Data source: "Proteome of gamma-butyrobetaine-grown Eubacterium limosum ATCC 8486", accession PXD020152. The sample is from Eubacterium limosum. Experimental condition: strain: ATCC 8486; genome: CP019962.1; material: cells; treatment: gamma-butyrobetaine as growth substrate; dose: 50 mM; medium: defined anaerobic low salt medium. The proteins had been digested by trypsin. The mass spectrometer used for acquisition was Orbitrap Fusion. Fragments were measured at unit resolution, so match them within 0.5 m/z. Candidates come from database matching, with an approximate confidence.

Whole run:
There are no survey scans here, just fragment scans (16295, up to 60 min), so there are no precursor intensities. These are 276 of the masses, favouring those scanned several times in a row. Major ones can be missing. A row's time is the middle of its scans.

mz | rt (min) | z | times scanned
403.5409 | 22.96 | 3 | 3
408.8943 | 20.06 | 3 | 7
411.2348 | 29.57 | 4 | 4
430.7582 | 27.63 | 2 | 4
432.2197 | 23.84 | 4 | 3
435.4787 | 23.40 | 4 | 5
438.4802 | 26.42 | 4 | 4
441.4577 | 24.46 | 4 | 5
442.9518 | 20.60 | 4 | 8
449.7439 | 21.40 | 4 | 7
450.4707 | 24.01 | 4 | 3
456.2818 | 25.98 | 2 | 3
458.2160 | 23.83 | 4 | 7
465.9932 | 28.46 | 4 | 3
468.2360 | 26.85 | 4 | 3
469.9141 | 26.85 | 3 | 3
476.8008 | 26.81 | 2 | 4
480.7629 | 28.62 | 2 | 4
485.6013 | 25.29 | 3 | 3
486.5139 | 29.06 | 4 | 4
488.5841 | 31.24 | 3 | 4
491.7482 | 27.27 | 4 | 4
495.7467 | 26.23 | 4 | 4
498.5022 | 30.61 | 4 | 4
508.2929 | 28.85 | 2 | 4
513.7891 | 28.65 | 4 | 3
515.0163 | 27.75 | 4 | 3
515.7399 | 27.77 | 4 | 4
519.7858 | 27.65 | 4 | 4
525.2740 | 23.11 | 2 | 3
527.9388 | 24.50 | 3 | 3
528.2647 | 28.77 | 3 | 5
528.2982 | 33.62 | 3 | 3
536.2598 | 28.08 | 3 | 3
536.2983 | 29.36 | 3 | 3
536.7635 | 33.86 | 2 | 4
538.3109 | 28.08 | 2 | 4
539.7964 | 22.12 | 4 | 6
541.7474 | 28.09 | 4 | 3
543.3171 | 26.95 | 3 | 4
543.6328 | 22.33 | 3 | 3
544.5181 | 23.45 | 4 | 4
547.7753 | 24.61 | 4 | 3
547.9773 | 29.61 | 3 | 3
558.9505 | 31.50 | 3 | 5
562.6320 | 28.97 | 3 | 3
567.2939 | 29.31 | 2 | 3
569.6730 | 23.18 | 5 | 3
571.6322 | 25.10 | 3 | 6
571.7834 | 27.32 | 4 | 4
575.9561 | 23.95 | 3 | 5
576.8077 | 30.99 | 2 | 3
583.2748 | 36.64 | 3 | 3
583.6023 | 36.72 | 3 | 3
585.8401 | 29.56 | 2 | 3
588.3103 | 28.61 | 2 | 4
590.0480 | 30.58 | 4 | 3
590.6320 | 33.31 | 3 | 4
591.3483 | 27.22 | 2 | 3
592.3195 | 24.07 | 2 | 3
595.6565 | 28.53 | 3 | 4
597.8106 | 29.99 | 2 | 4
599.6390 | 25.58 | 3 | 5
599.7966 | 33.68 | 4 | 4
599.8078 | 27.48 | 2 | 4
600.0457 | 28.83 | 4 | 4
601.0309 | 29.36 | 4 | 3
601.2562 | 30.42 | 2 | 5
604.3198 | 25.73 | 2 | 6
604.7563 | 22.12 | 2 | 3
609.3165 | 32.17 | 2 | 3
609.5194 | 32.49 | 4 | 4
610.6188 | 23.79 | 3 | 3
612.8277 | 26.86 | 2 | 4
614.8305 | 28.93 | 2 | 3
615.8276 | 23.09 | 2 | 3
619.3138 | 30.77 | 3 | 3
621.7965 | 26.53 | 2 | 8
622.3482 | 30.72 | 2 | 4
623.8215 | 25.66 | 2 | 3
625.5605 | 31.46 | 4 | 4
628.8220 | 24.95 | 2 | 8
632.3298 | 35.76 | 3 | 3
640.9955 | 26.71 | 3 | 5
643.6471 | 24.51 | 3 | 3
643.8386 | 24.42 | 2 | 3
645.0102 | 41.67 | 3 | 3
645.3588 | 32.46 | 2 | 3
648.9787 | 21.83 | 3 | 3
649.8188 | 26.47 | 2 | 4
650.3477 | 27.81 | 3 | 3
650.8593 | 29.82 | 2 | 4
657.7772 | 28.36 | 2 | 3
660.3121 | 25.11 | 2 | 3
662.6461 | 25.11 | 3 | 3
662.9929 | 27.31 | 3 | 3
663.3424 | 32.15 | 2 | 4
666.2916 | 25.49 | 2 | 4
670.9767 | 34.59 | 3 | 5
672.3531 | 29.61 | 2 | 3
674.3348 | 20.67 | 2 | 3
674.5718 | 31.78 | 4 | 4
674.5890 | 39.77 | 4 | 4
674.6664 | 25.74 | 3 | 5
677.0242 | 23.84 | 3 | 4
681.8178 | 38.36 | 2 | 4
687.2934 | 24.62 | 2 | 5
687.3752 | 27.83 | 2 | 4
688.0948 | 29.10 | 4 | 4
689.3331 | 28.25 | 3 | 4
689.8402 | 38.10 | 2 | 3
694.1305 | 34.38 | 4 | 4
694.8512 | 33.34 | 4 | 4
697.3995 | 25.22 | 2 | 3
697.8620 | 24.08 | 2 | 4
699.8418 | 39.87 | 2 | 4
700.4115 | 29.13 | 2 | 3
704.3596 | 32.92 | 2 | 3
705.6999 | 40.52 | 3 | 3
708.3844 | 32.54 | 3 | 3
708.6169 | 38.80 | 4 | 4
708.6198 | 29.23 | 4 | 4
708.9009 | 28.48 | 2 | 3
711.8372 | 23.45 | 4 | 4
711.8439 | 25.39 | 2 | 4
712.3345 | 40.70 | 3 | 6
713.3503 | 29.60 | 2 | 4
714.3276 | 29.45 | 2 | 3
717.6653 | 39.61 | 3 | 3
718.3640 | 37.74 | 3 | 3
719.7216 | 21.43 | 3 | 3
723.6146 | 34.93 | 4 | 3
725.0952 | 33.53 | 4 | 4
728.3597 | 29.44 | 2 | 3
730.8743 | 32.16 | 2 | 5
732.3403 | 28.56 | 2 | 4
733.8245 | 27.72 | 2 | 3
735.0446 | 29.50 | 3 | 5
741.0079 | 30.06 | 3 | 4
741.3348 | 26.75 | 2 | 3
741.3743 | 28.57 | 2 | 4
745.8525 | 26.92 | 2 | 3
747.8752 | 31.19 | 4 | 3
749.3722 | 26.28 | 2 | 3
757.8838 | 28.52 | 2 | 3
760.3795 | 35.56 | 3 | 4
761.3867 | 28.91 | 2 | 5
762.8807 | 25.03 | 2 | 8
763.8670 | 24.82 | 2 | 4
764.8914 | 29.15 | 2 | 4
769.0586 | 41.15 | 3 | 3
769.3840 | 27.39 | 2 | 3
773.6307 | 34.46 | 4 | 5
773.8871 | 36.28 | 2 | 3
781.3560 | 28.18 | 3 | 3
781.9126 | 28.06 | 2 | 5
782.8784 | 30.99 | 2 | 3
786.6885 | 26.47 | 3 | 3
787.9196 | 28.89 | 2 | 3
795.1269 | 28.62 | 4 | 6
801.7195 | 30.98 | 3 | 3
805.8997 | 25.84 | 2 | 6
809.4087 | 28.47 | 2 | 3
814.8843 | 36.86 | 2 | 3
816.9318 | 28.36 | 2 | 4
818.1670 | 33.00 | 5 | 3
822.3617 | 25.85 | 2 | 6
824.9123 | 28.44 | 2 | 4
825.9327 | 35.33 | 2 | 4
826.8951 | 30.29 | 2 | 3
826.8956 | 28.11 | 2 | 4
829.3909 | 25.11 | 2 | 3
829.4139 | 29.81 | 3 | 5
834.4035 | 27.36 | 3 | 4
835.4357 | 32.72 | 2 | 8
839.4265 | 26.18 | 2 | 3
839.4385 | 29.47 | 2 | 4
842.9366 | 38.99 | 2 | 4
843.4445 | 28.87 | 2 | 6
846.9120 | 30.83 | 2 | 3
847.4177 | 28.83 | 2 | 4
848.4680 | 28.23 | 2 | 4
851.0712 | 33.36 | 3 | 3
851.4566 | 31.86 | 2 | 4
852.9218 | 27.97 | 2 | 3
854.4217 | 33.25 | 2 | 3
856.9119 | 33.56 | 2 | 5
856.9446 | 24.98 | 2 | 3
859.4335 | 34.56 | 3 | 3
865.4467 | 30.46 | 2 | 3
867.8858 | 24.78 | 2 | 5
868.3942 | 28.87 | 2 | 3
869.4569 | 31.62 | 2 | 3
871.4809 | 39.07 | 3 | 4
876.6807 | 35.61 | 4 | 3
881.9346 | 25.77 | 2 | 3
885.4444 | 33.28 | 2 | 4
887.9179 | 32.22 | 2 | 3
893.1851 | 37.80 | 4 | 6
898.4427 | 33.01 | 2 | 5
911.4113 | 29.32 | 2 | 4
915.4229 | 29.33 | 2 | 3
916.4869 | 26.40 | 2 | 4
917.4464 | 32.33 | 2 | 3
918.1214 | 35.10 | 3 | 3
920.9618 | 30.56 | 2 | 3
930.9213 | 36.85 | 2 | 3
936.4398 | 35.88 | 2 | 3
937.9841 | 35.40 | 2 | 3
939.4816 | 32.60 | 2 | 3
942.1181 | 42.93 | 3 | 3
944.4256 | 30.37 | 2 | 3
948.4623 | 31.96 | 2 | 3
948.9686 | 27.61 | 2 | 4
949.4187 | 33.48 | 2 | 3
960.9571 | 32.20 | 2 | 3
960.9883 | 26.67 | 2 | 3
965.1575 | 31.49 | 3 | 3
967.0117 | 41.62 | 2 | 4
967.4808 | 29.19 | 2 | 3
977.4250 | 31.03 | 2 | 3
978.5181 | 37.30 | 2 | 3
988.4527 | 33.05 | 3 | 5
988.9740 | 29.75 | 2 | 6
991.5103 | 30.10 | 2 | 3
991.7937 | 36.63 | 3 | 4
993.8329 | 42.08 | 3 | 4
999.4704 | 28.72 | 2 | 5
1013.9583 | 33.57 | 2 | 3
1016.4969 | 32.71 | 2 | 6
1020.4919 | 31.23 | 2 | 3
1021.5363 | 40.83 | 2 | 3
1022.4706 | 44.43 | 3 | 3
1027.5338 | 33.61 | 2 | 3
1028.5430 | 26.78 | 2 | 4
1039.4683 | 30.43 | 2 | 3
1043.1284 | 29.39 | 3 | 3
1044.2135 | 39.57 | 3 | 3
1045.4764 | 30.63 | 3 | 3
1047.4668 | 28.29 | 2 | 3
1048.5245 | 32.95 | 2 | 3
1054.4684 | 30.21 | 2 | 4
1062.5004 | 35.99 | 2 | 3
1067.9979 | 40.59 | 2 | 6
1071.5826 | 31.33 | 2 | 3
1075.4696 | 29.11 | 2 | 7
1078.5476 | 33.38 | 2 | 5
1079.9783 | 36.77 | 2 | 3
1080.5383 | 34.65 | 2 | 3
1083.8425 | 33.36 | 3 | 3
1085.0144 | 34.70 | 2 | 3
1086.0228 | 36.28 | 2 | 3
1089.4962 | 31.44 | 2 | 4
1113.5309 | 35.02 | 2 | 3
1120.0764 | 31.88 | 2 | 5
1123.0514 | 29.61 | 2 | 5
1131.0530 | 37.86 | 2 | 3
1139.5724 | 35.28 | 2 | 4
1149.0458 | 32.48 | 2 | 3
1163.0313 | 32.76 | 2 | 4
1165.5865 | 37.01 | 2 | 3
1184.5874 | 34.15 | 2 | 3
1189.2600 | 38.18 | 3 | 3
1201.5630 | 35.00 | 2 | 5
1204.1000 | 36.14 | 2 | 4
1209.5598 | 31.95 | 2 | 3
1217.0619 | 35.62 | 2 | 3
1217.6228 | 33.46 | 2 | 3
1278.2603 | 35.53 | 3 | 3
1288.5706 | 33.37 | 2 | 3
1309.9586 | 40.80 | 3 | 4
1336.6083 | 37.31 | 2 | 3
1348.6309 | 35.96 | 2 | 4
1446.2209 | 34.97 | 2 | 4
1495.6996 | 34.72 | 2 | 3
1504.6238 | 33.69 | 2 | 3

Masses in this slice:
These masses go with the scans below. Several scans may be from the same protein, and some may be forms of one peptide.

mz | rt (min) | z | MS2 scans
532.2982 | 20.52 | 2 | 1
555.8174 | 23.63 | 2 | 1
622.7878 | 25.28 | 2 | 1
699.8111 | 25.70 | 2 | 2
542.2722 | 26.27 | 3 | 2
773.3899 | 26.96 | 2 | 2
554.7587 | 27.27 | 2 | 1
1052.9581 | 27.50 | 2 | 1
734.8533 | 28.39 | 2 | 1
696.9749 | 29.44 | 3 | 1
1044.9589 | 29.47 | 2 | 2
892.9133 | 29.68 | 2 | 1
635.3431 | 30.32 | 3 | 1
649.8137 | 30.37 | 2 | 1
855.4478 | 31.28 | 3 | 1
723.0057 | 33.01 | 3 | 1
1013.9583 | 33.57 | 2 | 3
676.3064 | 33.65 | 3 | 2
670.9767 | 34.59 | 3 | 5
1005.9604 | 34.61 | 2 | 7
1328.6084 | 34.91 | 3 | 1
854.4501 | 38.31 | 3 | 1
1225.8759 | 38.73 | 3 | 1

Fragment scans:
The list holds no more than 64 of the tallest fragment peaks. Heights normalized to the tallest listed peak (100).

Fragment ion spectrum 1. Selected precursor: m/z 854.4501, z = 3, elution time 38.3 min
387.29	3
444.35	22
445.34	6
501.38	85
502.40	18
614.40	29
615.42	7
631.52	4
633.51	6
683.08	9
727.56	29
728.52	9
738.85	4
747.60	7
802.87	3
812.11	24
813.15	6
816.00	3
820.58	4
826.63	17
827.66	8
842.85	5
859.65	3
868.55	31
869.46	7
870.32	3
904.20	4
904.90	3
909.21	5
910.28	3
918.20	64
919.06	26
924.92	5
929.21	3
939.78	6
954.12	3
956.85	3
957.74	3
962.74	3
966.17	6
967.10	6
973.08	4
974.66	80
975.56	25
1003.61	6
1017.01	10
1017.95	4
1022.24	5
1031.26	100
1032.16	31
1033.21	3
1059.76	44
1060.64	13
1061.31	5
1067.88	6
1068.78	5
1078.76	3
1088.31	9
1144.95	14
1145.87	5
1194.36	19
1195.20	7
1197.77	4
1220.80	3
Potential peptides:
1. PGC[Carbamidomethyl]IADSLDHAQVEELVILGGLVR: 99%
Protein: Phosphomethylpyrimidine synthase (B2M23_05590, A0AAC9QT29)
Fragment matches: 1031.26 [b(19)++] | 501.38 [y(5)] | 974.66 [b(18)++ or y(18)++] | 918.20 [b(17)++] | 1059.76 [b(20)++] | 868.55 [b(16)++] | 614.40 [y(6) or b(6)] | 727.56 [y(7)] | 812.11 [b(15)++] | 444.35 [y(4)] | 1194.36 [b(23)++] | 502.40 [y(5) isotope] | 826.63 [y(8)] | 1144.95 [b(22)++] | 1088.31 [b(21)++] | 683.08 [b(13)++] | 728.52 [y(7) isotope] | 827.66 [y(8) isotope] | 1067.88 [y(20)++] | 445.34 [y(4) isotope] | 939.78 [y(9)] | 633.51 [b(12)++] | 1197.77 [y(11)] | 387.29 [y(3)]

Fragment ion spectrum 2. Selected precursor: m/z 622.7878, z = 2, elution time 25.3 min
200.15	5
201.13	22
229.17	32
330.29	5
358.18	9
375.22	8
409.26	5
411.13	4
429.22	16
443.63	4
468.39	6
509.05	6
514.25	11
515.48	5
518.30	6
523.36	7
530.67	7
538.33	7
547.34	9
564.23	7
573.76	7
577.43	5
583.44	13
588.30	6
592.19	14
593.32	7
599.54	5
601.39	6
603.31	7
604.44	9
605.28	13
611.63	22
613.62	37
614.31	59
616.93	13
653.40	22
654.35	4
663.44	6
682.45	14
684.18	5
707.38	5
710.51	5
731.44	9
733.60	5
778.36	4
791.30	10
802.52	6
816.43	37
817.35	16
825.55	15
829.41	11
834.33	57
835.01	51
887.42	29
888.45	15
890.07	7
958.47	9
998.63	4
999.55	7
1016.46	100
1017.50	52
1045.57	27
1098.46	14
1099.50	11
Potential peptides:
1. VEEAYDEYVK: 99%
Protein: Selenate reductase subunit YgfK (B2M23_18870, A0AAC9QXC5)
Fragment matches: 1016.46 [y(8)] | 1017.50 [y(8) isotope] | 613.62 [p-H2O++] | 816.43 [y(6)] | 229.17 [b(2)] | 887.42 [y(7)] | 201.13 [a(2)] | 653.40 [y(5)] | 817.35 [y(6) isotope] | 429.22 [b(4)] | 888.45 [y(7) isotope] | 1098.46 [b(9)] | 592.19 [b(5)] | 1099.50 [b(9) isotope] | 358.18 [b(3)] | 538.33 [y(4)] | 593.32 [b(5) isotope] | 707.38 [b(6)] | 330.29 [a(3)] | 409.26 [y(3)] | 411.13 [b(4)-H2O] | 654.35 [y(5) isotope]

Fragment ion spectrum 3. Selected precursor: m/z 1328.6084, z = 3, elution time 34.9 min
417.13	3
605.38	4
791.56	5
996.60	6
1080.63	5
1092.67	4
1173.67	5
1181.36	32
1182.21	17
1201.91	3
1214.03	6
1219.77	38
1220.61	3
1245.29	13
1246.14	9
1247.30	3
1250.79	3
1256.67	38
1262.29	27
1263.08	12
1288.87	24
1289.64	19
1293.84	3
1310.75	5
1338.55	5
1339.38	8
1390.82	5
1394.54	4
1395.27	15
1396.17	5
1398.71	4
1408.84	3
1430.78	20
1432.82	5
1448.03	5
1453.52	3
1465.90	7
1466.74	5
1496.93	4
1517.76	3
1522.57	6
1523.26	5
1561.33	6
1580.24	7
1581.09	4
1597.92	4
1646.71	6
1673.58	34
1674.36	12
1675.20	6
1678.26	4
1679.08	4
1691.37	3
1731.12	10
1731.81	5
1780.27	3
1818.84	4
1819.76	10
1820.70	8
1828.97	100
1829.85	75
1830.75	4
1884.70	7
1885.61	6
Potential peptides:
1. TVQPVDGEDLAALVSKPC[Carbamidomethyl]ITAGDEC[Carbamidomethyl]YNC[Carbamidomethyl]EWSTELR: 90%
Protein: Selenate reductase subunit YgfK (B2M23_18870, A0AAC9QXC5)
Fragment matches: 1181.36 [y(19)++] | 1262.29 [y(33)+++] | 1288.87 [y(21)++] | 1245.29 [y(20)++] | 1819.76 [y(32)-H2O++ or y(32)-NH3++] | 1339.38 [y(10)-H2O] | 1465.90 [y(25)++] | 1646.71 [y(12)] | 1390.82 [b(14)-H2O] | 1080.63 [y(8)] | 791.56 [y(6)] | 605.38 [y(5)] | 1818.84 [y(14)] | 1394.54 [y(23)++] | 1517.76 [y(11)] | 1408.84 [b(14)] | 417.13 [y(3)]

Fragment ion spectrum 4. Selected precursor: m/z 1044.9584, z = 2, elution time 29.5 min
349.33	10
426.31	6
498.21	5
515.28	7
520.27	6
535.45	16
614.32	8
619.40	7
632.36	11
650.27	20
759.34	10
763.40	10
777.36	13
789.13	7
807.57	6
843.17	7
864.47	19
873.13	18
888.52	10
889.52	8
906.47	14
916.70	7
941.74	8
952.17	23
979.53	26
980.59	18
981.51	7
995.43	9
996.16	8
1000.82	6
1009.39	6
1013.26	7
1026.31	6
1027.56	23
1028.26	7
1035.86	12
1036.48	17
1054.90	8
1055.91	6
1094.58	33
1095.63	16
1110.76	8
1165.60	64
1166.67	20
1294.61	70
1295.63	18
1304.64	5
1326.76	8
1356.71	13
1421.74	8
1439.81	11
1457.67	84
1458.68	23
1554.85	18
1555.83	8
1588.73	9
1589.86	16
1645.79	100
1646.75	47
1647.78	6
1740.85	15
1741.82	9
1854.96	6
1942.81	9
Potential peptides:
1. VSASVGMYEADDTIDGEMAK: 99%
Protein: Phosphomethylpyrimidine synthase (B2M23_05590, A0AAC9QT29)
Fragment matches: 1645.79 [y(15)] | 1457.67 [y(13)] | 1294.61 [y(12)] | 1165.60 [y(11)] | 1646.75 [y(15) isotope] | 1094.58 [y(10)] | 979.53 [y(9)] | 1458.68 [y(13) isotope] | 952.17 [y(18)++] | 650.27 [y(6)] | 1166.67 [y(11) isotope] | 864.47 [y(8)] | 980.59 [y(9) isotope] | 1295.63 [y(12) isotope] | 1554.85 [b(15)] | 873.13 [y(16)++] | 535.45 [y(5)] | 1095.63 [y(10) isotope] | 1740.85 [b(17)] | 906.47 [b(9)-H2O] | 777.36 [b(8)-H2O] | 1035.86 [p-H2O++] | 1439.81 [b(14)] | 632.36 [b(7)] | 349.33 [y(3)] | 763.40 [y(7)] | 995.43 [b(10) or y(19)++] | 1741.82 [b(17) isotope] | 1588.73 [y(14)] | 1942.81 [b(19)] | 1421.74 [b(14)-H2O] | 1326.76 [b(13)] | 614.32 [b(7)-H2O] | 1555.83 [b(15) isotope] | 916.70 [y(17)++] | 426.31 [b(5)-H2O]

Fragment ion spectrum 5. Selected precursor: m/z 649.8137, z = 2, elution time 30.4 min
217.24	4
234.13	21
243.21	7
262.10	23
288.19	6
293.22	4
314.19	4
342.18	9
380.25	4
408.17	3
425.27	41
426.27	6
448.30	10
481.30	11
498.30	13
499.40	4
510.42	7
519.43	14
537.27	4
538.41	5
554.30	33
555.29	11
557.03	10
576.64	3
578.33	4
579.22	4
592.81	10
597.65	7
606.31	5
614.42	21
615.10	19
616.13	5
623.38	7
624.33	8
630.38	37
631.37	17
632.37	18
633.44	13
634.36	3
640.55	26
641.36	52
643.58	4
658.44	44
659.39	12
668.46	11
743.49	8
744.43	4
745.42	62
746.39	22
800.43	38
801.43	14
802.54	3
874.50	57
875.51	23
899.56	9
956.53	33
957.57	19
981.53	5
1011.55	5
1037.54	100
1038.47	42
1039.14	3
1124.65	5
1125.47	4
Potential peptides:
1. NFYESPLC[Carbamidomethyl]IR: 99%
Protein: Selenate reductase subunit YgfK (B2M23_18870, A0AAC9QXC5)
Fragment matches: 1037.54 [y(8)] | 745.42 [y(6)] | 874.50 [y(7)] | 658.44 [y(5)] | 1038.47 [y(8) isotope] | 425.27 [b(3)] | 554.30 [b(4)] | 262.10 [b(2)] | 875.51 [y(7) isotope] | 746.39 [y(6) isotope] | 234.13 [a(2)] | 519.43 [y(8)++] | 659.39 [y(5) isotope] | 555.29 [b(4) isotope] | 592.81 [y(9)++] | 448.30 [y(3)] | 624.33 [b(5)-NH3] | 623.38 [b(5)-H2O] | 288.19 [y(2)] | 426.27 [b(3) isotope] | 1124.65 [b(9)] | 1011.55 [b(8)] | 537.27 [b(4)-NH3] | 1125.47 [b(9) isotope] | 408.17 [b(3)-NH3]

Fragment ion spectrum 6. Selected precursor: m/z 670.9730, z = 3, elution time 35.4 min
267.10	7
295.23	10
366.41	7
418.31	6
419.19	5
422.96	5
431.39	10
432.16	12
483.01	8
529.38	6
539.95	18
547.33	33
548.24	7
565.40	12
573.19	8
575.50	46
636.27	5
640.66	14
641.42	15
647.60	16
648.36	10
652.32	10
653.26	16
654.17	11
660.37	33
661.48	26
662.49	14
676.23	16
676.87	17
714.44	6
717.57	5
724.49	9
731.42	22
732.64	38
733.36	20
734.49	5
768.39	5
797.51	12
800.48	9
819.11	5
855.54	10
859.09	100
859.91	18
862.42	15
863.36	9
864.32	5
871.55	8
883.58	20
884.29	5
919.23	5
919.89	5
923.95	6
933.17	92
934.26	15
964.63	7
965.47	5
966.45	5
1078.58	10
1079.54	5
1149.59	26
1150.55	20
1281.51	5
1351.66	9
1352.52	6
Potential peptides:
1. YMPADEEELAMALEDGVK: 99%
Protein: Selenate reductase subunit YgfK (B2M23_18870, A0AAC9QXC5)
Fragment matches: 859.09 [y(16)++] | 933.17 [b(17)++] | 575.50 [b(10)++] | 732.64 [b(13)++] | 547.33 [y(5)] | 660.37 [y(6)] | 1149.59 [b(10)] | 731.42 [y(7)] | 883.58 [b(16)++] | 1150.55 [b(10) isotope] | 539.95 [b(9)++] | 653.26 [y(12)++] | 676.23 [b(12)++] | 862.42 [y(8)] | 640.66 [b(11)++] | 797.51 [b(14)++] | 1078.58 [b(9)] | 295.23 [b(2)] | 1351.66 [b(12)] | 863.36 [y(8) isotope] | 548.24 [y(5) isotope] | 267.10 [a(2)] | 366.41 [y(7)++] | 1352.52 [b(12) isotope] | 714.44 [y(7)-NH3] | 923.95 [b(17)-H2O++] | 418.31 [y(4)] | 717.57 [y(13)++] | 1079.54 [b(9) isotope]

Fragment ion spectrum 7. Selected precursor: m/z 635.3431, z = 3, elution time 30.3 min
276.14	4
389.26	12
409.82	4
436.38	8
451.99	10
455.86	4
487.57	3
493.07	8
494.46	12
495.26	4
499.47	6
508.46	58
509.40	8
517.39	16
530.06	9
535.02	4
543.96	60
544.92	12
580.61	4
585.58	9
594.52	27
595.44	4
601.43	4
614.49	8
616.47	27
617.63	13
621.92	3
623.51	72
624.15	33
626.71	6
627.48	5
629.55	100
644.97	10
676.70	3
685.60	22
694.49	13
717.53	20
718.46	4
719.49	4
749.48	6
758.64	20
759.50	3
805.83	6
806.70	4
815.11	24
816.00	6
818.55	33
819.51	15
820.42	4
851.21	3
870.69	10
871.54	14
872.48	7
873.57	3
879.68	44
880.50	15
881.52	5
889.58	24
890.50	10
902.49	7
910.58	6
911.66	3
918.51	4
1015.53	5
Potential peptides:
1. GPGHVPLDEIATTVQLEK: 99%
Protein: Phosphomethylpyrimidine synthase (B2M23_05590, A0AAC9QT29)
Fragment matches: 629.55 [p-H2O+++] | 543.96 [b(11)++] | 508.46 [b(10)++] | 879.68 [b(17)++] | 624.15 [y(11)++] | 818.55 [y(7)] | 616.47 [y(5)] | 594.52 [b(12)++] | 815.11 [b(16)++] | 889.58 [y(8)] | 685.60 [b(14)-H2O++] | 758.64 [b(15)++] | 717.53 [y(6)] | 517.39 [y(4)] | 819.51 [y(7) isotope] | 871.54 [y(8)-H2O] | 694.49 [b(14)++] | 617.63 [y(5) isotope] | 389.26 [y(3)] | 890.50 [y(8) isotope] | 870.69 [b(17)-H2O++] | 644.97 [b(13)++] | 451.99 [b(9)++] | 585.58 [b(12)-H2O++] | 872.48 [y(8)-H2O isotope] | 902.49 [b(9)] | 1015.53 [b(10)] | 276.14 [y(2)] | 718.46 [y(6) isotope] | 409.82 [y(7)++]

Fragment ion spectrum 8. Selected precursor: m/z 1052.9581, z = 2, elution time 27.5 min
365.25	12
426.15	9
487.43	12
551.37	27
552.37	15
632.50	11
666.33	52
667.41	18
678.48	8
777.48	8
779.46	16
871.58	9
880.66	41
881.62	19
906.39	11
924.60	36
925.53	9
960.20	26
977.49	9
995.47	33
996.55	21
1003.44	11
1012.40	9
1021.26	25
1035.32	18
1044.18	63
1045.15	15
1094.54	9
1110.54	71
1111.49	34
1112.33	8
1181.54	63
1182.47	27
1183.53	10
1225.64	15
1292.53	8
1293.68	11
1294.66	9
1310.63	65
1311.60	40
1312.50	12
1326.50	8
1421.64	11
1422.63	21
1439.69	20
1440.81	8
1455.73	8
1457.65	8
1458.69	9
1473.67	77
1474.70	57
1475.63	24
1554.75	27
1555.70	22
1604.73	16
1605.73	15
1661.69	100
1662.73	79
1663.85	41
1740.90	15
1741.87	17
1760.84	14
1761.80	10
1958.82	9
Against scan 4, the neutral mass is about 16.00 Da heavier. The peaks in common include that scan's b(7), b(13), b(14), b(15) and b(17). Moved by the same mass: scan 4's b(19) to 1958.82, y(3) to 365.25, y(5) to 551.37, y(6) to 666.33, y(7) to 779.46.
Potential peptides:
1. VSASVGMYEADDTIDGEM[Oxidation]AK: 99%
Protein: Phosphomethylpyrimidine synthase (B2M23_05590, A0AAC9QT29)
Fragment matches: 1661.69 [y(15)] | 1662.73 [y(15) isotope] | 1473.67 [y(13)] | 1110.54 [y(10)] | 1310.63 [y(12)] | 1181.54 [y(11)] | 1044.18 [p-H2O++] | 1474.70 [y(13) isotope] | 666.33 [y(6)] | 880.66 [y(8) or y(16)++] | 1311.60 [y(12) isotope] | 924.60 [y(17)++ or b(9)] | 1111.49 [y(10) isotope] | 995.47 [y(9) or b(10)] | 1182.47 [y(11) isotope] | 551.37 [y(5)] | 1554.75 [b(15)] | 960.20 [y(18)++] | 1555.70 [b(15) isotope] | 1439.69 [b(14)] | 667.41 [y(6) isotope] | 1741.87 [b(17) isotope] | 1604.73 [y(14)] | 779.46 [y(7)] | 1605.73 [y(14) isotope] | 1225.64 [b(12)] | 1740.90 [b(17)] | 1760.84 [y(16)] | 365.25 [y(3)] | 1003.44 [y(19)++] | 1421.64 [b(14)-H2O] | 906.39 [b(9)-H2O] | 632.50 [b(7)] | 1761.80 [y(16) isotope] | 1958.82 [b(19)] | 977.49 [b(10)-H2O or y(9)-H2O] | 426.15 [b(5)-H2O] | 777.48 [b(8)-H2O] | 1326.50 [b(13)] | 1455.73 [y(13)-H2O] | 1440.81 [b(14) isotope] | 1292.53 [y(12)-H2O]

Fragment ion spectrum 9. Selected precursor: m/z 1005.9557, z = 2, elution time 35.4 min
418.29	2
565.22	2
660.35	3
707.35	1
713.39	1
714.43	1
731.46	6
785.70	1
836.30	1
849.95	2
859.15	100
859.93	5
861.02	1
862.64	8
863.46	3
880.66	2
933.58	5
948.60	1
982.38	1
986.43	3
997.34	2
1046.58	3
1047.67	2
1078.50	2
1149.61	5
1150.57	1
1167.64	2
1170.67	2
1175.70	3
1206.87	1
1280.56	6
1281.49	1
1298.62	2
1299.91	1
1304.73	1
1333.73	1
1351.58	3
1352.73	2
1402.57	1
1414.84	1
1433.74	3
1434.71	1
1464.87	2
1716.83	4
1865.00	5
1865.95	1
Same neutral mass as scan 6, at another charge and at about the same time. Shared peaks include that scan's b(9), b(10), b(12), y(4), y(6), y(7), y(8) and y(16)++.
Potential peptides:
1. YMPADEEELAMALEDGVK: 99%
Protein: Selenate reductase subunit YgfK (B2M23_18870, A0AAC9QXC5)
Fragment matches: 859.15 [y(16)++] | 862.64 [y(8)] | 731.46 [y(7)] | 1280.56 [b(11)] | 933.58 [y(9)] | 1865.00 [b(17)] | 1149.61 [b(10)] | 1716.83 [y(16)] | 1351.58 [b(12)] | 1046.58 [y(10)] | 660.35 [y(6)] | 1175.70 [y(11)] | 1433.74 [y(13)] | 863.46 [y(8) isotope] | 1352.73 [b(12) isotope] | 1078.50 [b(9)] | 1047.67 [y(10) isotope] | 418.29 [y(4)] | 1865.95 [b(17) isotope] | 1434.71 [y(13) isotope] | 707.35 [b(6)] | 1281.49 [b(11) isotope] | 1150.57 [b(10) isotope]

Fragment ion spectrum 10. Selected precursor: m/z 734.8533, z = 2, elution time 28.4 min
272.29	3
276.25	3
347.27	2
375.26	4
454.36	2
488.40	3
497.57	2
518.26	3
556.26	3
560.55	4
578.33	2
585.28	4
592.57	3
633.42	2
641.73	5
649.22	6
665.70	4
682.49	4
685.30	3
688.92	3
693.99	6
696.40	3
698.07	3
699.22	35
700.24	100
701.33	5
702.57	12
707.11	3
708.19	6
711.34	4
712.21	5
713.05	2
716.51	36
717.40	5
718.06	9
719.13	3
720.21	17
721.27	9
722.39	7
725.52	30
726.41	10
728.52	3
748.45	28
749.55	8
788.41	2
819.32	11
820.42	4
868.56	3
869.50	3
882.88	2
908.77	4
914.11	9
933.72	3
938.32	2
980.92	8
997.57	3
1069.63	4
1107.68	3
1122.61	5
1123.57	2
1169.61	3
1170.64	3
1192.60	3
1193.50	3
Potential peptides:
1. GEITAEMQYVAEK: 98%
Protein: Phosphomethylpyrimidine synthase (B2M23_05590, A0AAC9QT29)
Fragment matches: 725.52 [p-H2O++] | 720.21 [y(6)-NH3] | 721.27 [y(6)-NH3 isotope] | 1122.61 [b(10)] | 997.57 [y(8)] | 1169.61 [y(10)] | 1193.50 [b(11)] | 868.56 [y(7)] | 276.25 [y(2)] | 272.29 [a(3)] | 1123.57 [b(10) isotope] | 454.36 [b(5)-H2O] | 347.27 [y(3)]

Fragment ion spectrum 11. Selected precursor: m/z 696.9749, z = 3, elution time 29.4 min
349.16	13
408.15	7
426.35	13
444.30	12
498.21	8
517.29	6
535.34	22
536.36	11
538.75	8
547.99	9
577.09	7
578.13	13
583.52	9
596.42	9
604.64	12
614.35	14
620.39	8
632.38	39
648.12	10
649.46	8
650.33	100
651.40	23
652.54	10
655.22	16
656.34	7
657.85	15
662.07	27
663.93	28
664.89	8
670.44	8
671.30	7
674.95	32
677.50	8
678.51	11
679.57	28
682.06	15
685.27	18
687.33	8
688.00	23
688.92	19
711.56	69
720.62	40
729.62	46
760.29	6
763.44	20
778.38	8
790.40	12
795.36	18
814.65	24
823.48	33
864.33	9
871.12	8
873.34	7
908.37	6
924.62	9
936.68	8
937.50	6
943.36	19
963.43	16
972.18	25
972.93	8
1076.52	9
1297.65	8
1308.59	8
Same neutral mass as scan 4, in a different charge state and at about the same time. Recurring here: that scan's b(7), y(3), y(5), y(6) and y(7).
Potential peptides:
1. VSASVGMYEADDTIDGEMAK: 99%
Protein: Phosphomethylpyrimidine synthase (B2M23_05590, A0AAC9QT29)
Fragment matches: 650.33 [y(6)] | 711.56 [b(14)-H2O++] | 729.62 [y(13)++] | 720.62 [b(14)++] | 632.38 [b(7)] | 823.48 [y(15)++] | 663.93 [b(13)++] | 972.18 [b(19)++] | 651.40 [y(6) isotope] | 535.34 [y(5)] | 763.44 [y(7)] | 614.35 [b(7)-H2O] | 426.35 [b(5)-H2O] | 349.16 [y(3)] | 444.30 [b(5)] | 536.36 [y(5) isotope] | 648.12 [y(12)++] | 547.99 [y(10)++] | 583.52 [y(11)++] | 1076.52 [y(10)-H2O] | 936.68 [b(18)++] | 538.75 [y(10)-H2O++] | 498.21 [b(10)++] | 1308.59 [b(13)-H2O] | 871.12 [b(17)++] | 517.29 [y(5)-H2O]

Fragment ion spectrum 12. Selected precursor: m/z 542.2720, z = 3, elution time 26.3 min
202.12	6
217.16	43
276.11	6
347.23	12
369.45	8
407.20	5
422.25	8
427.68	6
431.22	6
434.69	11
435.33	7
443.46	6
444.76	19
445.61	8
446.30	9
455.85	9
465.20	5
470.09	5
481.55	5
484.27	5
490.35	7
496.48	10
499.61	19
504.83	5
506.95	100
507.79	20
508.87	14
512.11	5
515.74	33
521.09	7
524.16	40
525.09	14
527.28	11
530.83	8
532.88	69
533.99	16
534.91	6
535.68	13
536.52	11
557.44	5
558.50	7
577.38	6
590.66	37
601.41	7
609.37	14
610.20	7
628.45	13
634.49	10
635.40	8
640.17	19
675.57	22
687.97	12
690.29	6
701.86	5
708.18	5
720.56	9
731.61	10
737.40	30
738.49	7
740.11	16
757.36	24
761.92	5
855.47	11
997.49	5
Relative to scan 10, the neutral mass is about 156.10 Da heavier. Recurring here: scan 10's y(2), y(3) and y(8).
Potential peptides:
1. RGEITAEMQYVAEK: 99%
Protein: Phosphomethylpyrimidine synthase (B2M23_05590, A0AAC9QT29)
Fragment matches: 590.66 [b(10)++] | 737.40 [y(6)] | 757.36 [b(7)] | 675.57 [b(12)++] | 640.17 [b(11)++] | 444.76 [b(8)++] | 740.11 [b(13)++] | 609.37 [y(5)] | 628.45 [b(6)] | 347.23 [y(3)] | 434.69 [y(7)++] | 446.30 [y(4)] | 610.20 [y(5) isotope] | 738.49 [y(6) isotope] | 276.11 [y(2)] | 557.44 [b(5)] | 997.49 [y(8)]

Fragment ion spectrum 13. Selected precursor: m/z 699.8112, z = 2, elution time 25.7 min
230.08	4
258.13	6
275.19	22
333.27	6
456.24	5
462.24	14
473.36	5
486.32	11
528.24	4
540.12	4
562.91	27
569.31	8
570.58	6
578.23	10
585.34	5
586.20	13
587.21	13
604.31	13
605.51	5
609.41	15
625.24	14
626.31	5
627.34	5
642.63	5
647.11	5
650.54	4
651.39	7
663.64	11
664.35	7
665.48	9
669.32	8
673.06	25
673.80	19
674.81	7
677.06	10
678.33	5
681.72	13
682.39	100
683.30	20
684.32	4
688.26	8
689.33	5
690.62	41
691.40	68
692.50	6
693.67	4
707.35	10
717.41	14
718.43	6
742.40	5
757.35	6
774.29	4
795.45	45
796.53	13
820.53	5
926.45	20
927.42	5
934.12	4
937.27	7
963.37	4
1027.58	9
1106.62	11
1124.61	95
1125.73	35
Potential peptides:
1. C[Carbamidomethyl]NPTMLGYESAR: 99%
Protein: Selenate reductase subunit YgfK (B2M23_18870, A0AAC9QXC5)
Fragment matches: 682.39 [y(6)] | 1124.61 [y(10)] | 795.45 [y(7)] | 690.62 [p-H2O++] | 1125.73 [y(10) isotope] | 562.91 [y(10)++] | 275.19 [b(2)] | 683.30 [y(6) isotope] | 926.45 [y(8)] | 717.41 [b(6)] | 625.24 [y(5)] | 462.24 [y(4)] | 586.20 [b(5)-H2O] | 796.53 [y(7) isotope] | 604.31 [b(5)] | 1106.62 [y(10)-H2O] | 1027.58 [y(9)] | 664.35 [y(6)-H2O] | 718.43 [b(6) isotope] | 258.13 [b(2)-NH3] | 757.35 [b(7)-NH3] | 333.27 [y(3)] | 626.31 [y(5) isotope] | 473.36 [b(4)] | 927.42 [y(8) isotope] | 605.51 [b(5) isotope] | 456.24 [b(4)-NH3] | 774.29 [b(7)]

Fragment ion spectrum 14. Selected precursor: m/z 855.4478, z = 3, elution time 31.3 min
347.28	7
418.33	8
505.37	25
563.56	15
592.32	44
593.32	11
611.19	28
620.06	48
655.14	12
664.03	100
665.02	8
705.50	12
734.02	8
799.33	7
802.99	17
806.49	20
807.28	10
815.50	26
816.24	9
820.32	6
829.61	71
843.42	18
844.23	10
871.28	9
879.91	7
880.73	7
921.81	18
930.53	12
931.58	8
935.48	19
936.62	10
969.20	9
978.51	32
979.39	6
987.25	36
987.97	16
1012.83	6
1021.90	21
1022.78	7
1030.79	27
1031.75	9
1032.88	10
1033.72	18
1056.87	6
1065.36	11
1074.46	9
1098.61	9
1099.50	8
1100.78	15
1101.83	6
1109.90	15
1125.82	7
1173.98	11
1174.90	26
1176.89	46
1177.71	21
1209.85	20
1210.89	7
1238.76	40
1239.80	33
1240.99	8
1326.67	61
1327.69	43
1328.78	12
Potential peptides:
1. VLSTVDRPVGTLPMYETLSSAEAK: 99%
Protein: Phosphomethylpyrimidine synthase (B2M23_05590, A0AAC9QT29)
Fragment matches: 664.03 [y(12)++] | 1326.67 [y(12)] | 620.06 [b(12)++] | 1176.89 [y(22)++] | 592.32 [y(6)] | 1327.69 [y(12) isotope] | 1238.76 [b(12)] | 987.25 [b(18)++] | 1239.80 [b(12) isotope] | 1030.79 [b(19)++] | 815.50 [b(15)++] | 505.37 [y(5)] | 806.49 [y(8)] | 1209.85 [b(23)++] | 935.48 [y(9)] | 563.56 [b(11)++] | 1100.78 [b(21)-H2O++] | 1109.90 [b(21)++] | 930.53 [b(17)++] | 705.50 [y(7)] | 593.32 [y(6) isotope] | 936.62 [y(9) isotope] | 1032.88 [y(19)++] | 1098.61 [y(10)] | 734.02 [b(14)++] | 418.33 [y(4)] | 1099.50 [y(10) isotope] | 799.33 [y(15)++] | 347.28 [y(3)] | 1125.82 [b(11)] | 879.91 [b(16)++]

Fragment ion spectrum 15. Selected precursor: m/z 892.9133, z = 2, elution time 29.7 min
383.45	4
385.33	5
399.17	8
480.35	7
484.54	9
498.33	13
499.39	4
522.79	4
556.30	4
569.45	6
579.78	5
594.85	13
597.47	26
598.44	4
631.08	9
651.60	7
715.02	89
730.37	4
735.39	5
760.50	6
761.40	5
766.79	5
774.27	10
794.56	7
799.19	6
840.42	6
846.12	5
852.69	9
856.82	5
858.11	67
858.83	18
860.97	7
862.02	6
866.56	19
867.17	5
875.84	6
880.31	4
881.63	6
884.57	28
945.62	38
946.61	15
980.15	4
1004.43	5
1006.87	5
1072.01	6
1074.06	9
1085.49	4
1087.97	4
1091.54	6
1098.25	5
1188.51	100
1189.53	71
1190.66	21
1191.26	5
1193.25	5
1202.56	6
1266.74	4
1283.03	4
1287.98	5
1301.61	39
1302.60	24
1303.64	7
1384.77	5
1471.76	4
Potential peptides:
1. VVDGILPSEDMYM[Oxidation]SGR: 45%
2. VVDGILPSEDM[Oxidation]YMSGR: 25%
3. VIDGVLPSEDM[Oxidation]YMSGR: 20%
Protein: Selenate reductase subunit YgfK (B2M23_18870, A0AAC9QXC5), if the peptide is right
Fragment matches (best match): 1188.51 [y(10)] | 1189.53 [y(10) isotope] | 1301.61 [y(11)] | 597.47 [b(6)] | 1302.60 [y(11) isotope] | 594.85 [y(10)++] | 484.54 [b(5)] | 760.50 [y(6)] | 1091.54 [y(9)] | 569.45 [a(6)] | 1004.43 [y(8)] | 598.44 [b(6) isotope] | 1471.76 [y(13)]

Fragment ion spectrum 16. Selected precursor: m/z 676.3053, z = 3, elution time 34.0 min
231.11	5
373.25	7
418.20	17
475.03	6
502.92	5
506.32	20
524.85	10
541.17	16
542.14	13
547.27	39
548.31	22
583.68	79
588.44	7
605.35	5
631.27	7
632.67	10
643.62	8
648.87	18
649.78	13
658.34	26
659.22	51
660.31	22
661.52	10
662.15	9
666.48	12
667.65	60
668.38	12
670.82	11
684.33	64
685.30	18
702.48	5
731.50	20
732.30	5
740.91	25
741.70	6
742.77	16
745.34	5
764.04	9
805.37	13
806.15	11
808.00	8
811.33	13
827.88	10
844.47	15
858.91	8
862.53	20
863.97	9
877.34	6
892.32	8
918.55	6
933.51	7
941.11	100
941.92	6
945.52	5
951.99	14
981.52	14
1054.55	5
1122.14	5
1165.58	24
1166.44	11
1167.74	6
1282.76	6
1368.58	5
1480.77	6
Against scan 6, the neutral mass is about 16.00 Da heavier. Recurring here: that scan's y(4), y(5), y(7), y(8) and y(16)++. Moved by the same mass, divided by the ion's charge: that scan's b(10) to 1165.58, b(10)++ to 583.68, b(11)++ to 648.87, b(12)++ to 684.33, b(13)++ to 740.91.
Potential peptides:
1. YM[Oxidation]PADEEELAMALEDGVK: 99%
Protein: Selenate reductase subunit YgfK (B2M23_18870, A0AAC9QXC5)
Fragment matches: 941.11 [b(17)++] | 583.68 [b(10)++] | 684.33 [b(12)++] | 547.27 [y(5)] | 740.91 [b(13)++] | 1165.58 [b(10)] | 731.50 [y(7)] | 862.53 [y(8)] | 648.87 [b(11)++] | 418.20 [y(4)] | 844.47 [y(8)-H2O] | 981.52 [b(8)] | 805.37 [b(14)++] | 1166.44 [b(10) isotope] | 858.91 [y(16)++] | 588.44 [y(11)++] | 933.51 [y(9)] | 1480.77 [b(13)] | 732.30 [y(7) isotope]

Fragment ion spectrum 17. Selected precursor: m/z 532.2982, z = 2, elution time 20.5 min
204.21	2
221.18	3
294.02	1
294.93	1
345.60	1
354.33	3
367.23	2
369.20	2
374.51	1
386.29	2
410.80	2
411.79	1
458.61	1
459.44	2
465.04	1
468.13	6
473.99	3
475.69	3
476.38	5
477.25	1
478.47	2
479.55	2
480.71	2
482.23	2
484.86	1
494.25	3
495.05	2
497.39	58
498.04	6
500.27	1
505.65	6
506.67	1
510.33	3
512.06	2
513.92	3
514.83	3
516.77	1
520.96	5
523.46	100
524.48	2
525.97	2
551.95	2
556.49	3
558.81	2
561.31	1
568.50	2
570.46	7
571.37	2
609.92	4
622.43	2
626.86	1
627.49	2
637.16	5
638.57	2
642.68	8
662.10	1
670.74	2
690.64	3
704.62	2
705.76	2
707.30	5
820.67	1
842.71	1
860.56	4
Potential peptides:
1. ENIHPVAVGK: 99%
Protein: Phosphomethylpyrimidine synthase (B2M23_05590, A0AAC9QT29)
Fragment matches: 523.46 [p-H2O++] | 570.46 [y(6)] | 476.38 [b(4)-H2O] | 860.56 [b(8)] | 354.33 [y(7)++] | 494.25 [b(4)] | 204.21 [y(2)] | 571.37 [y(6) isotope]

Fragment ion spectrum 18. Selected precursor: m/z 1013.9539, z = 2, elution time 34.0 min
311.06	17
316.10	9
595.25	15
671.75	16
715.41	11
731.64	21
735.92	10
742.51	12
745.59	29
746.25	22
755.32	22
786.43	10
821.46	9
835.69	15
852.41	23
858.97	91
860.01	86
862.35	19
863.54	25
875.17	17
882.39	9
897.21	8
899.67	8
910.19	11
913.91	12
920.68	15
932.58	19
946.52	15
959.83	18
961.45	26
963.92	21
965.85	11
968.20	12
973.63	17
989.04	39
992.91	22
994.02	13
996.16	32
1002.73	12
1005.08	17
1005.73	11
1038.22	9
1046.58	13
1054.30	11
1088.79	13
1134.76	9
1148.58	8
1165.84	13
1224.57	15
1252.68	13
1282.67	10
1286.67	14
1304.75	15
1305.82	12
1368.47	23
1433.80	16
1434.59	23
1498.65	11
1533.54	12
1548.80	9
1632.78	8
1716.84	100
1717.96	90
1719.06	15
The same neutral mass as scan 16, at another charge and at about the same time. Recurring here: scan 16's y(7), y(8) and y(16)++.
Potential peptides:
1. YM[Oxidation]PADEEELAMALEDGVK: 99%
Protein: Selenate reductase subunit YgfK (B2M23_18870, A0AAC9QXC5)
Fragment matches: 1716.84 [y(16)] | 858.97 [y(16)++] | 1717.96 [y(16) isotope] | 852.41 [b(7)] | 731.64 [y(7)] | 932.58 [y(17)++] | 862.35 [y(8)] | 1005.08 [p-H2O++] | 311.06 [b(2)] | 1433.80 [y(13)] | 1304.75 [y(12)] | 1286.67 [y(12)-H2O] | 1046.58 [y(10)] | 1305.82 [y(12) isotope] | 1548.80 [y(14)]

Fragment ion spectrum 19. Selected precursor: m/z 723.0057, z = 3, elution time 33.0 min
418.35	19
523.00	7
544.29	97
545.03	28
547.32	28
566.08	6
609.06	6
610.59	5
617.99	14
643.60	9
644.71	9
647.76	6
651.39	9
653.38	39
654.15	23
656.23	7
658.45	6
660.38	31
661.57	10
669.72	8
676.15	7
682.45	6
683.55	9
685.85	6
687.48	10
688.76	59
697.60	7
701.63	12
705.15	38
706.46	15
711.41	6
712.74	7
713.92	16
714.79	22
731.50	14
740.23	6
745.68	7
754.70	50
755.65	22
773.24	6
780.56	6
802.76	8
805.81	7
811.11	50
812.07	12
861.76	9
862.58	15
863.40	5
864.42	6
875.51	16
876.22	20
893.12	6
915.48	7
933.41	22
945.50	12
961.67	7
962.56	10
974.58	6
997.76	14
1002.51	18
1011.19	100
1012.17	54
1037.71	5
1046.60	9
Against scan 6, this peptide measures about 156.10 Da heavier. The peaks in common include that scan's y(4), y(5), y(6), y(7) and y(8). Shifted by that mass, divided by the ion's charge: that scan's b(9)++ to 617.99 (b(10)++ here), b(12)++ to 754.70 (b(13)++ here), b(13)++ to 811.11 (b(14)++ here), b(14)++ to 875.51 (b(15)++ here), b(16)++ to 961.67 (b(17)++ here).
Potential peptides:
1. RYMPADEEELAMALEDGVK: 99%
Protein: Selenate reductase subunit YgfK (B2M23_18870, A0AAC9QXC5)
Fragment matches: 1011.19 [b(18)++] | 754.70 [b(13)++] | 811.11 [b(14)++] | 660.38 [y(6)] | 547.32 [y(5)] | 418.35 [y(4)] | 875.51 [b(15)++] | 862.58 [y(8)] | 731.50 [y(7)] | 617.99 [b(10)++] | 661.57 [y(6) isotope] | 1046.60 [y(10)] | 961.67 [b(17)++]

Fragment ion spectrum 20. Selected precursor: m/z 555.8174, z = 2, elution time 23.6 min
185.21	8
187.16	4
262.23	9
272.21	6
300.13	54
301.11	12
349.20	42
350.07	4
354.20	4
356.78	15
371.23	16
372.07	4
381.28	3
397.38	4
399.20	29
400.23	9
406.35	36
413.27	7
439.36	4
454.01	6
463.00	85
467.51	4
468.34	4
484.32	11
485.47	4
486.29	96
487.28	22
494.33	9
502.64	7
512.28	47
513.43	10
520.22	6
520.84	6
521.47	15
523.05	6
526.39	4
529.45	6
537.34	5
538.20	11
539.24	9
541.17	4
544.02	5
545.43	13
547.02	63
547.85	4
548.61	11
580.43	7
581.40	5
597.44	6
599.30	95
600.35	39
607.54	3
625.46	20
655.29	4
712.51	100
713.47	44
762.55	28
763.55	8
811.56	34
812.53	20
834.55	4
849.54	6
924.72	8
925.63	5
Potential peptides:
1. GEIVILHSSR: 99%
Protein: Phosphomethylpyrimidine synthase (B2M23_05590, A0AAC9QT29)
Fragment matches: 712.51 [y(6)] | 486.29 [y(4)] | 599.30 [y(5)] | 463.00 [y(8)++] | 547.02 [p-H2O++] | 300.13 [b(3)] | 512.28 [b(5)] | 713.47 [y(6) isotope] | 349.20 [y(3)] | 600.35 [y(5) isotope] | 406.35 [y(7)++] | 811.56 [y(7)] | 399.20 [b(4)] | 762.55 [b(7)] | 487.28 [y(4) isotope] | 625.46 [b(6)] | 812.53 [y(7) isotope] | 371.23 [a(4)] | 356.78 [y(6)++] | 484.32 [a(5)] | 513.43 [b(5) isotope] | 262.23 [y(2)] | 400.23 [b(4) isotope] | 494.33 [b(5)-H2O] | 924.72 [y(8)] | 763.55 [b(7) isotope] | 849.54 [b(8)] | 597.44 [a(6)] | 272.21 [a(3)] | 925.63 [y(8) isotope] | 468.34 [y(4)-H2O] | 187.16 [b(2)] | 350.07 [y(3) isotope] | 381.28 [b(4)-H2O] | 607.54 [b(6)-H2O]

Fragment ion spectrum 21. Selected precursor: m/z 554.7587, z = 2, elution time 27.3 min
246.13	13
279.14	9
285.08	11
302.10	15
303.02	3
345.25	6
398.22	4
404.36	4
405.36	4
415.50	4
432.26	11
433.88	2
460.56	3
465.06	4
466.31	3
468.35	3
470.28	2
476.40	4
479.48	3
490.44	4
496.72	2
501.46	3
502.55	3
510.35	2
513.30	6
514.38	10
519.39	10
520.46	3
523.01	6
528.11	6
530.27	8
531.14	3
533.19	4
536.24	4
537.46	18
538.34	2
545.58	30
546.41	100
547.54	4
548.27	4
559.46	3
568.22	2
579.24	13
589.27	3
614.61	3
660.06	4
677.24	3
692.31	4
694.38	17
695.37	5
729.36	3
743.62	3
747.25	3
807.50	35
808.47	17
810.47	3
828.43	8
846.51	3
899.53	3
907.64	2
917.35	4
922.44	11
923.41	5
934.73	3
Potential peptides:
1. WDLDM[Oxidation]SVAR: 99%
Protein: Phosphomethylpyrimidine synthase (B2M23_05590, A0AAC9QT29)
Fragment matches: 807.50 [y(7)] | 545.58 [p-H2O++] | 808.47 [y(7) isotope] | 694.38 [y(6)] | 302.10 [b(2)] | 579.24 [y(5)] | 246.13 [y(2)] | 285.08 [b(2)-NH3] | 432.26 [y(4)] | 922.44 [y(8)] | 530.27 [b(4)] | 345.25 [y(3)] | 695.37 [y(6) isotope] | 923.41 [y(8) isotope] | 677.24 [b(5)] | 531.14 [b(4) isotope]

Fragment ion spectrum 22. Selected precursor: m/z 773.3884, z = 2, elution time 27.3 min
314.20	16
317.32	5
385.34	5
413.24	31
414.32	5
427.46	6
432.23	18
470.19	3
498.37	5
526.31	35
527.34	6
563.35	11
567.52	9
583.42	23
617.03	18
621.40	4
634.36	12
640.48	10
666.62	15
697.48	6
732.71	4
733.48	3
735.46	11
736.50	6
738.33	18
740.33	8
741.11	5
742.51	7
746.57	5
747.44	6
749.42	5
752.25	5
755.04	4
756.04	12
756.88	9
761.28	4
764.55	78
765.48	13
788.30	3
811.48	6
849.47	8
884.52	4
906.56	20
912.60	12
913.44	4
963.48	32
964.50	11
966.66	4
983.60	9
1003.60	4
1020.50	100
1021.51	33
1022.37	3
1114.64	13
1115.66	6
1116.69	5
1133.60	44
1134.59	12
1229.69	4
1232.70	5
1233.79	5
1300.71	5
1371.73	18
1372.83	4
Potential peptides:
1. DVVVIGGGNTAMDAAR: 99%
Protein: Selenate reductase subunit YgfK (B2M23_18870, A0AAC9QXC5)
Fragment matches: 1020.50 [y(11)] | 764.55 [p-H2O++] | 1133.60 [y(12)] | 526.31 [b(5)] | 1021.51 [y(11) isotope] | 963.48 [y(10)] | 413.24 [b(4)] | 583.42 [b(6)] | 906.56 [y(9)] | 432.23 [y(4)] | 1371.73 [b(15)] | 617.03 [y(13)++] | 314.20 [b(3)] | 666.62 [y(14)++] | 1114.64 [b(12)] | 912.60 [b(10)] | 634.36 [y(6)] | 1134.59 [y(12) isotope] | 735.46 [y(7)] | 964.50 [y(10) isotope] | 563.35 [y(5)] | 640.48 [b(7)] | 567.52 [y(12)++] | 983.60 [b(11)] | 849.47 [y(8)] | 811.48 [b(9)] | 736.50 [y(7) isotope] | 697.48 [b(8)] | 527.34 [b(5) isotope] | 498.37 [a(5)] | 1232.70 [y(13)] | 1233.79 [y(13) isotope] | 385.34 [a(4)] | 1300.71 [b(14)] | 317.32 [y(3)] | 1372.83 [b(15) isotope] | 1229.69 [b(13)] | 913.44 [b(10) isotope] | 966.66 [b(11)-NH3] | 884.52 [a(10)]

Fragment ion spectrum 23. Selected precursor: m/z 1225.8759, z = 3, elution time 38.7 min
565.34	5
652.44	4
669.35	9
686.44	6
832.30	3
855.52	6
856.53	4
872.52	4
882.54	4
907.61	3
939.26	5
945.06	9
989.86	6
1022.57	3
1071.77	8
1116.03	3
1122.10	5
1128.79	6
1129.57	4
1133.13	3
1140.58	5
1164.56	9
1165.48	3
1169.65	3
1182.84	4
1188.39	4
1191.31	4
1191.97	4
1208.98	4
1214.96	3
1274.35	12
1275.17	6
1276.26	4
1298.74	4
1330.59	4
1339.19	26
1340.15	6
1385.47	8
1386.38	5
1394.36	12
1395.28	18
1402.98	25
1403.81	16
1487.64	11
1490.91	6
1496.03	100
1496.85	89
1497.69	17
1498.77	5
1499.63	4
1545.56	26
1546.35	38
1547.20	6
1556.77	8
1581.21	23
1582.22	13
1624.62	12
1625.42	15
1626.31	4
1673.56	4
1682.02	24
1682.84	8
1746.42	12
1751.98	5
Potential peptides:
1. NAENSAVWQEC[Carbamidomethyl]MDYTLTHLDQFDNIDAGYVR: 99%
Protein: Selenate reductase subunit YgfK (B2M23_18870, A0AAC9QXC5)
Fragment matches: 1496.03 [y(24)++] | 1545.56 [y(25)++] | 1402.98 [y(23)++] | 1581.21 [y(26)++] | 1274.35 [y(21)++] | 1624.62 [y(27)++] | 1164.56 [y(29)+++] | 669.35 [b(7)-NH3] | 1128.79 [y(19)++] | 686.44 [b(7)] | 939.26 [y(16)++] | 565.34 [y(5)] | 882.54 [y(15)++] | 872.52 [b(8)] | 1169.65 [y(10)] | 907.61 [y(8)] | 1022.57 [y(9)]

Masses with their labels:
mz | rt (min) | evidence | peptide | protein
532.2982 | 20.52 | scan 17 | ENIHPVAVGK | Phosphomethylpyrimidine synthase (A0AAC9QT29)
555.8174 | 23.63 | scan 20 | GEIVILHSSR | Phosphomethylpyrimidine synthase (A0AAC9QT29)
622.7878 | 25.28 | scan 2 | VEEAYDEYVK | Selenate reductase subunit YgfK (A0AAC9QXC5)
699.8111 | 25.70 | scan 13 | C[Carbamidomethyl]NPTMLGYESAR | Selenate reductase subunit YgfK (A0AAC9QXC5)
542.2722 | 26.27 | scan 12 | RGEITAEMQYVAEK | Phosphomethylpyrimidine synthase (A0AAC9QT29)
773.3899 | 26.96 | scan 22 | DVVVIGGGNTAMDAAR | Selenate reductase subunit YgfK (A0AAC9QXC5)
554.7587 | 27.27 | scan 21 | WDLDM[Oxidation]SVAR | Phosphomethylpyrimidine synthase (A0AAC9QT29)
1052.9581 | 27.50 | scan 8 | VSASVGMYEADDTIDGEM[Oxidation]AK | Phosphomethylpyrimidine synthase (A0AAC9QT29)
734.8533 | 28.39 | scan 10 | GEITAEMQYVAEK | Phosphomethylpyrimidine synthase (A0AAC9QT29)
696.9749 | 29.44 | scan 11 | VSASVGMYEADDTIDGEMAK | Phosphomethylpyrimidine synthase (A0AAC9QT29)
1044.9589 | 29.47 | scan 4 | VSASVGMYEADDTIDGEMAK | Phosphomethylpyrimidine synthase (A0AAC9QT29)
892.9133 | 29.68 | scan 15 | VVDGILPSEDMYM[Oxidation]SGR (only a guess) | Selenate reductase subunit YgfK (A0AAC9QXC5), if the peptide is right
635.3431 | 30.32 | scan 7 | GPGHVPLDEIATTVQLEK | Phosphomethylpyrimidine synthase (A0AAC9QT29)
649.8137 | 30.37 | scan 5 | NFYESPLC[Carbamidomethyl]IR | Selenate reductase subunit YgfK (A0AAC9QXC5)
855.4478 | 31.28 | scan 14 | VLSTVDRPVGTLPMYETLSSAEAK | Phosphomethylpyrimidine synthase (A0AAC9QT29)
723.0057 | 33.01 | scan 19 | RYMPADEEELAMALEDGVK | Selenate reductase subunit YgfK (A0AAC9QXC5)
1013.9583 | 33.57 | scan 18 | YM[Oxidation]PADEEELAMALEDGVK | Selenate reductase subunit YgfK (A0AAC9QXC5)
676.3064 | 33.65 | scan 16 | YM[Oxidation]PADEEELAMALEDGVK | Selenate reductase subunit YgfK (A0AAC9QXC5)
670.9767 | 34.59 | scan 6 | YMPADEEELAMALEDGVK | Selenate reductase subunit YgfK (A0AAC9QXC5)
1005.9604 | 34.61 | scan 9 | YMPADEEELAMALEDGVK | Selenate reductase subunit YgfK (A0AAC9QXC5)
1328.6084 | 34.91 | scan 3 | TVQPVDGEDLAALVSKPC[Carbamidomethyl]ITAGDEC[Carbamidomethyl]YNC[Carbamidomethyl]EWSTELR | Selenate reductase subunit YgfK (A0AAC9QXC5)
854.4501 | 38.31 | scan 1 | PGC[Carbamidomethyl]IADSLDHAQVEELVILGGLVR | Phosphomethylpyrimidine synthase (A0AAC9QT29)
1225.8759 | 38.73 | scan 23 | NAENSAVWQEC[Carbamidomethyl]MDYTLTHLDQFDNIDAGYVR | Selenate reductase subunit YgfK (A0AAC9QXC5)

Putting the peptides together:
- Scans 1, 4, 7, 8, 10, 11, 12, 14, 17, 20 and 21: 9 peptides of Phosphomethylpyrimidine synthase (B2M23_05590, A0AAC9QT29). These scans cover residues 9-22, 37-56, 62-81, 109-132, 229-252, 265-282 and 367-375 of its 427 residues.
- Scans 2, 3, 5, 6, 9, 13, 16, 18, 19, 22 and 23: 8 peptides of Selenate reductase subunit YgfK (B2M23_18870, A0AAC9QXC5). These scans cover residues 82-126, 173-203, 245-256, 505-514, 668-683 and 703-721 of its 998 residues. Scan 15 may belong here too.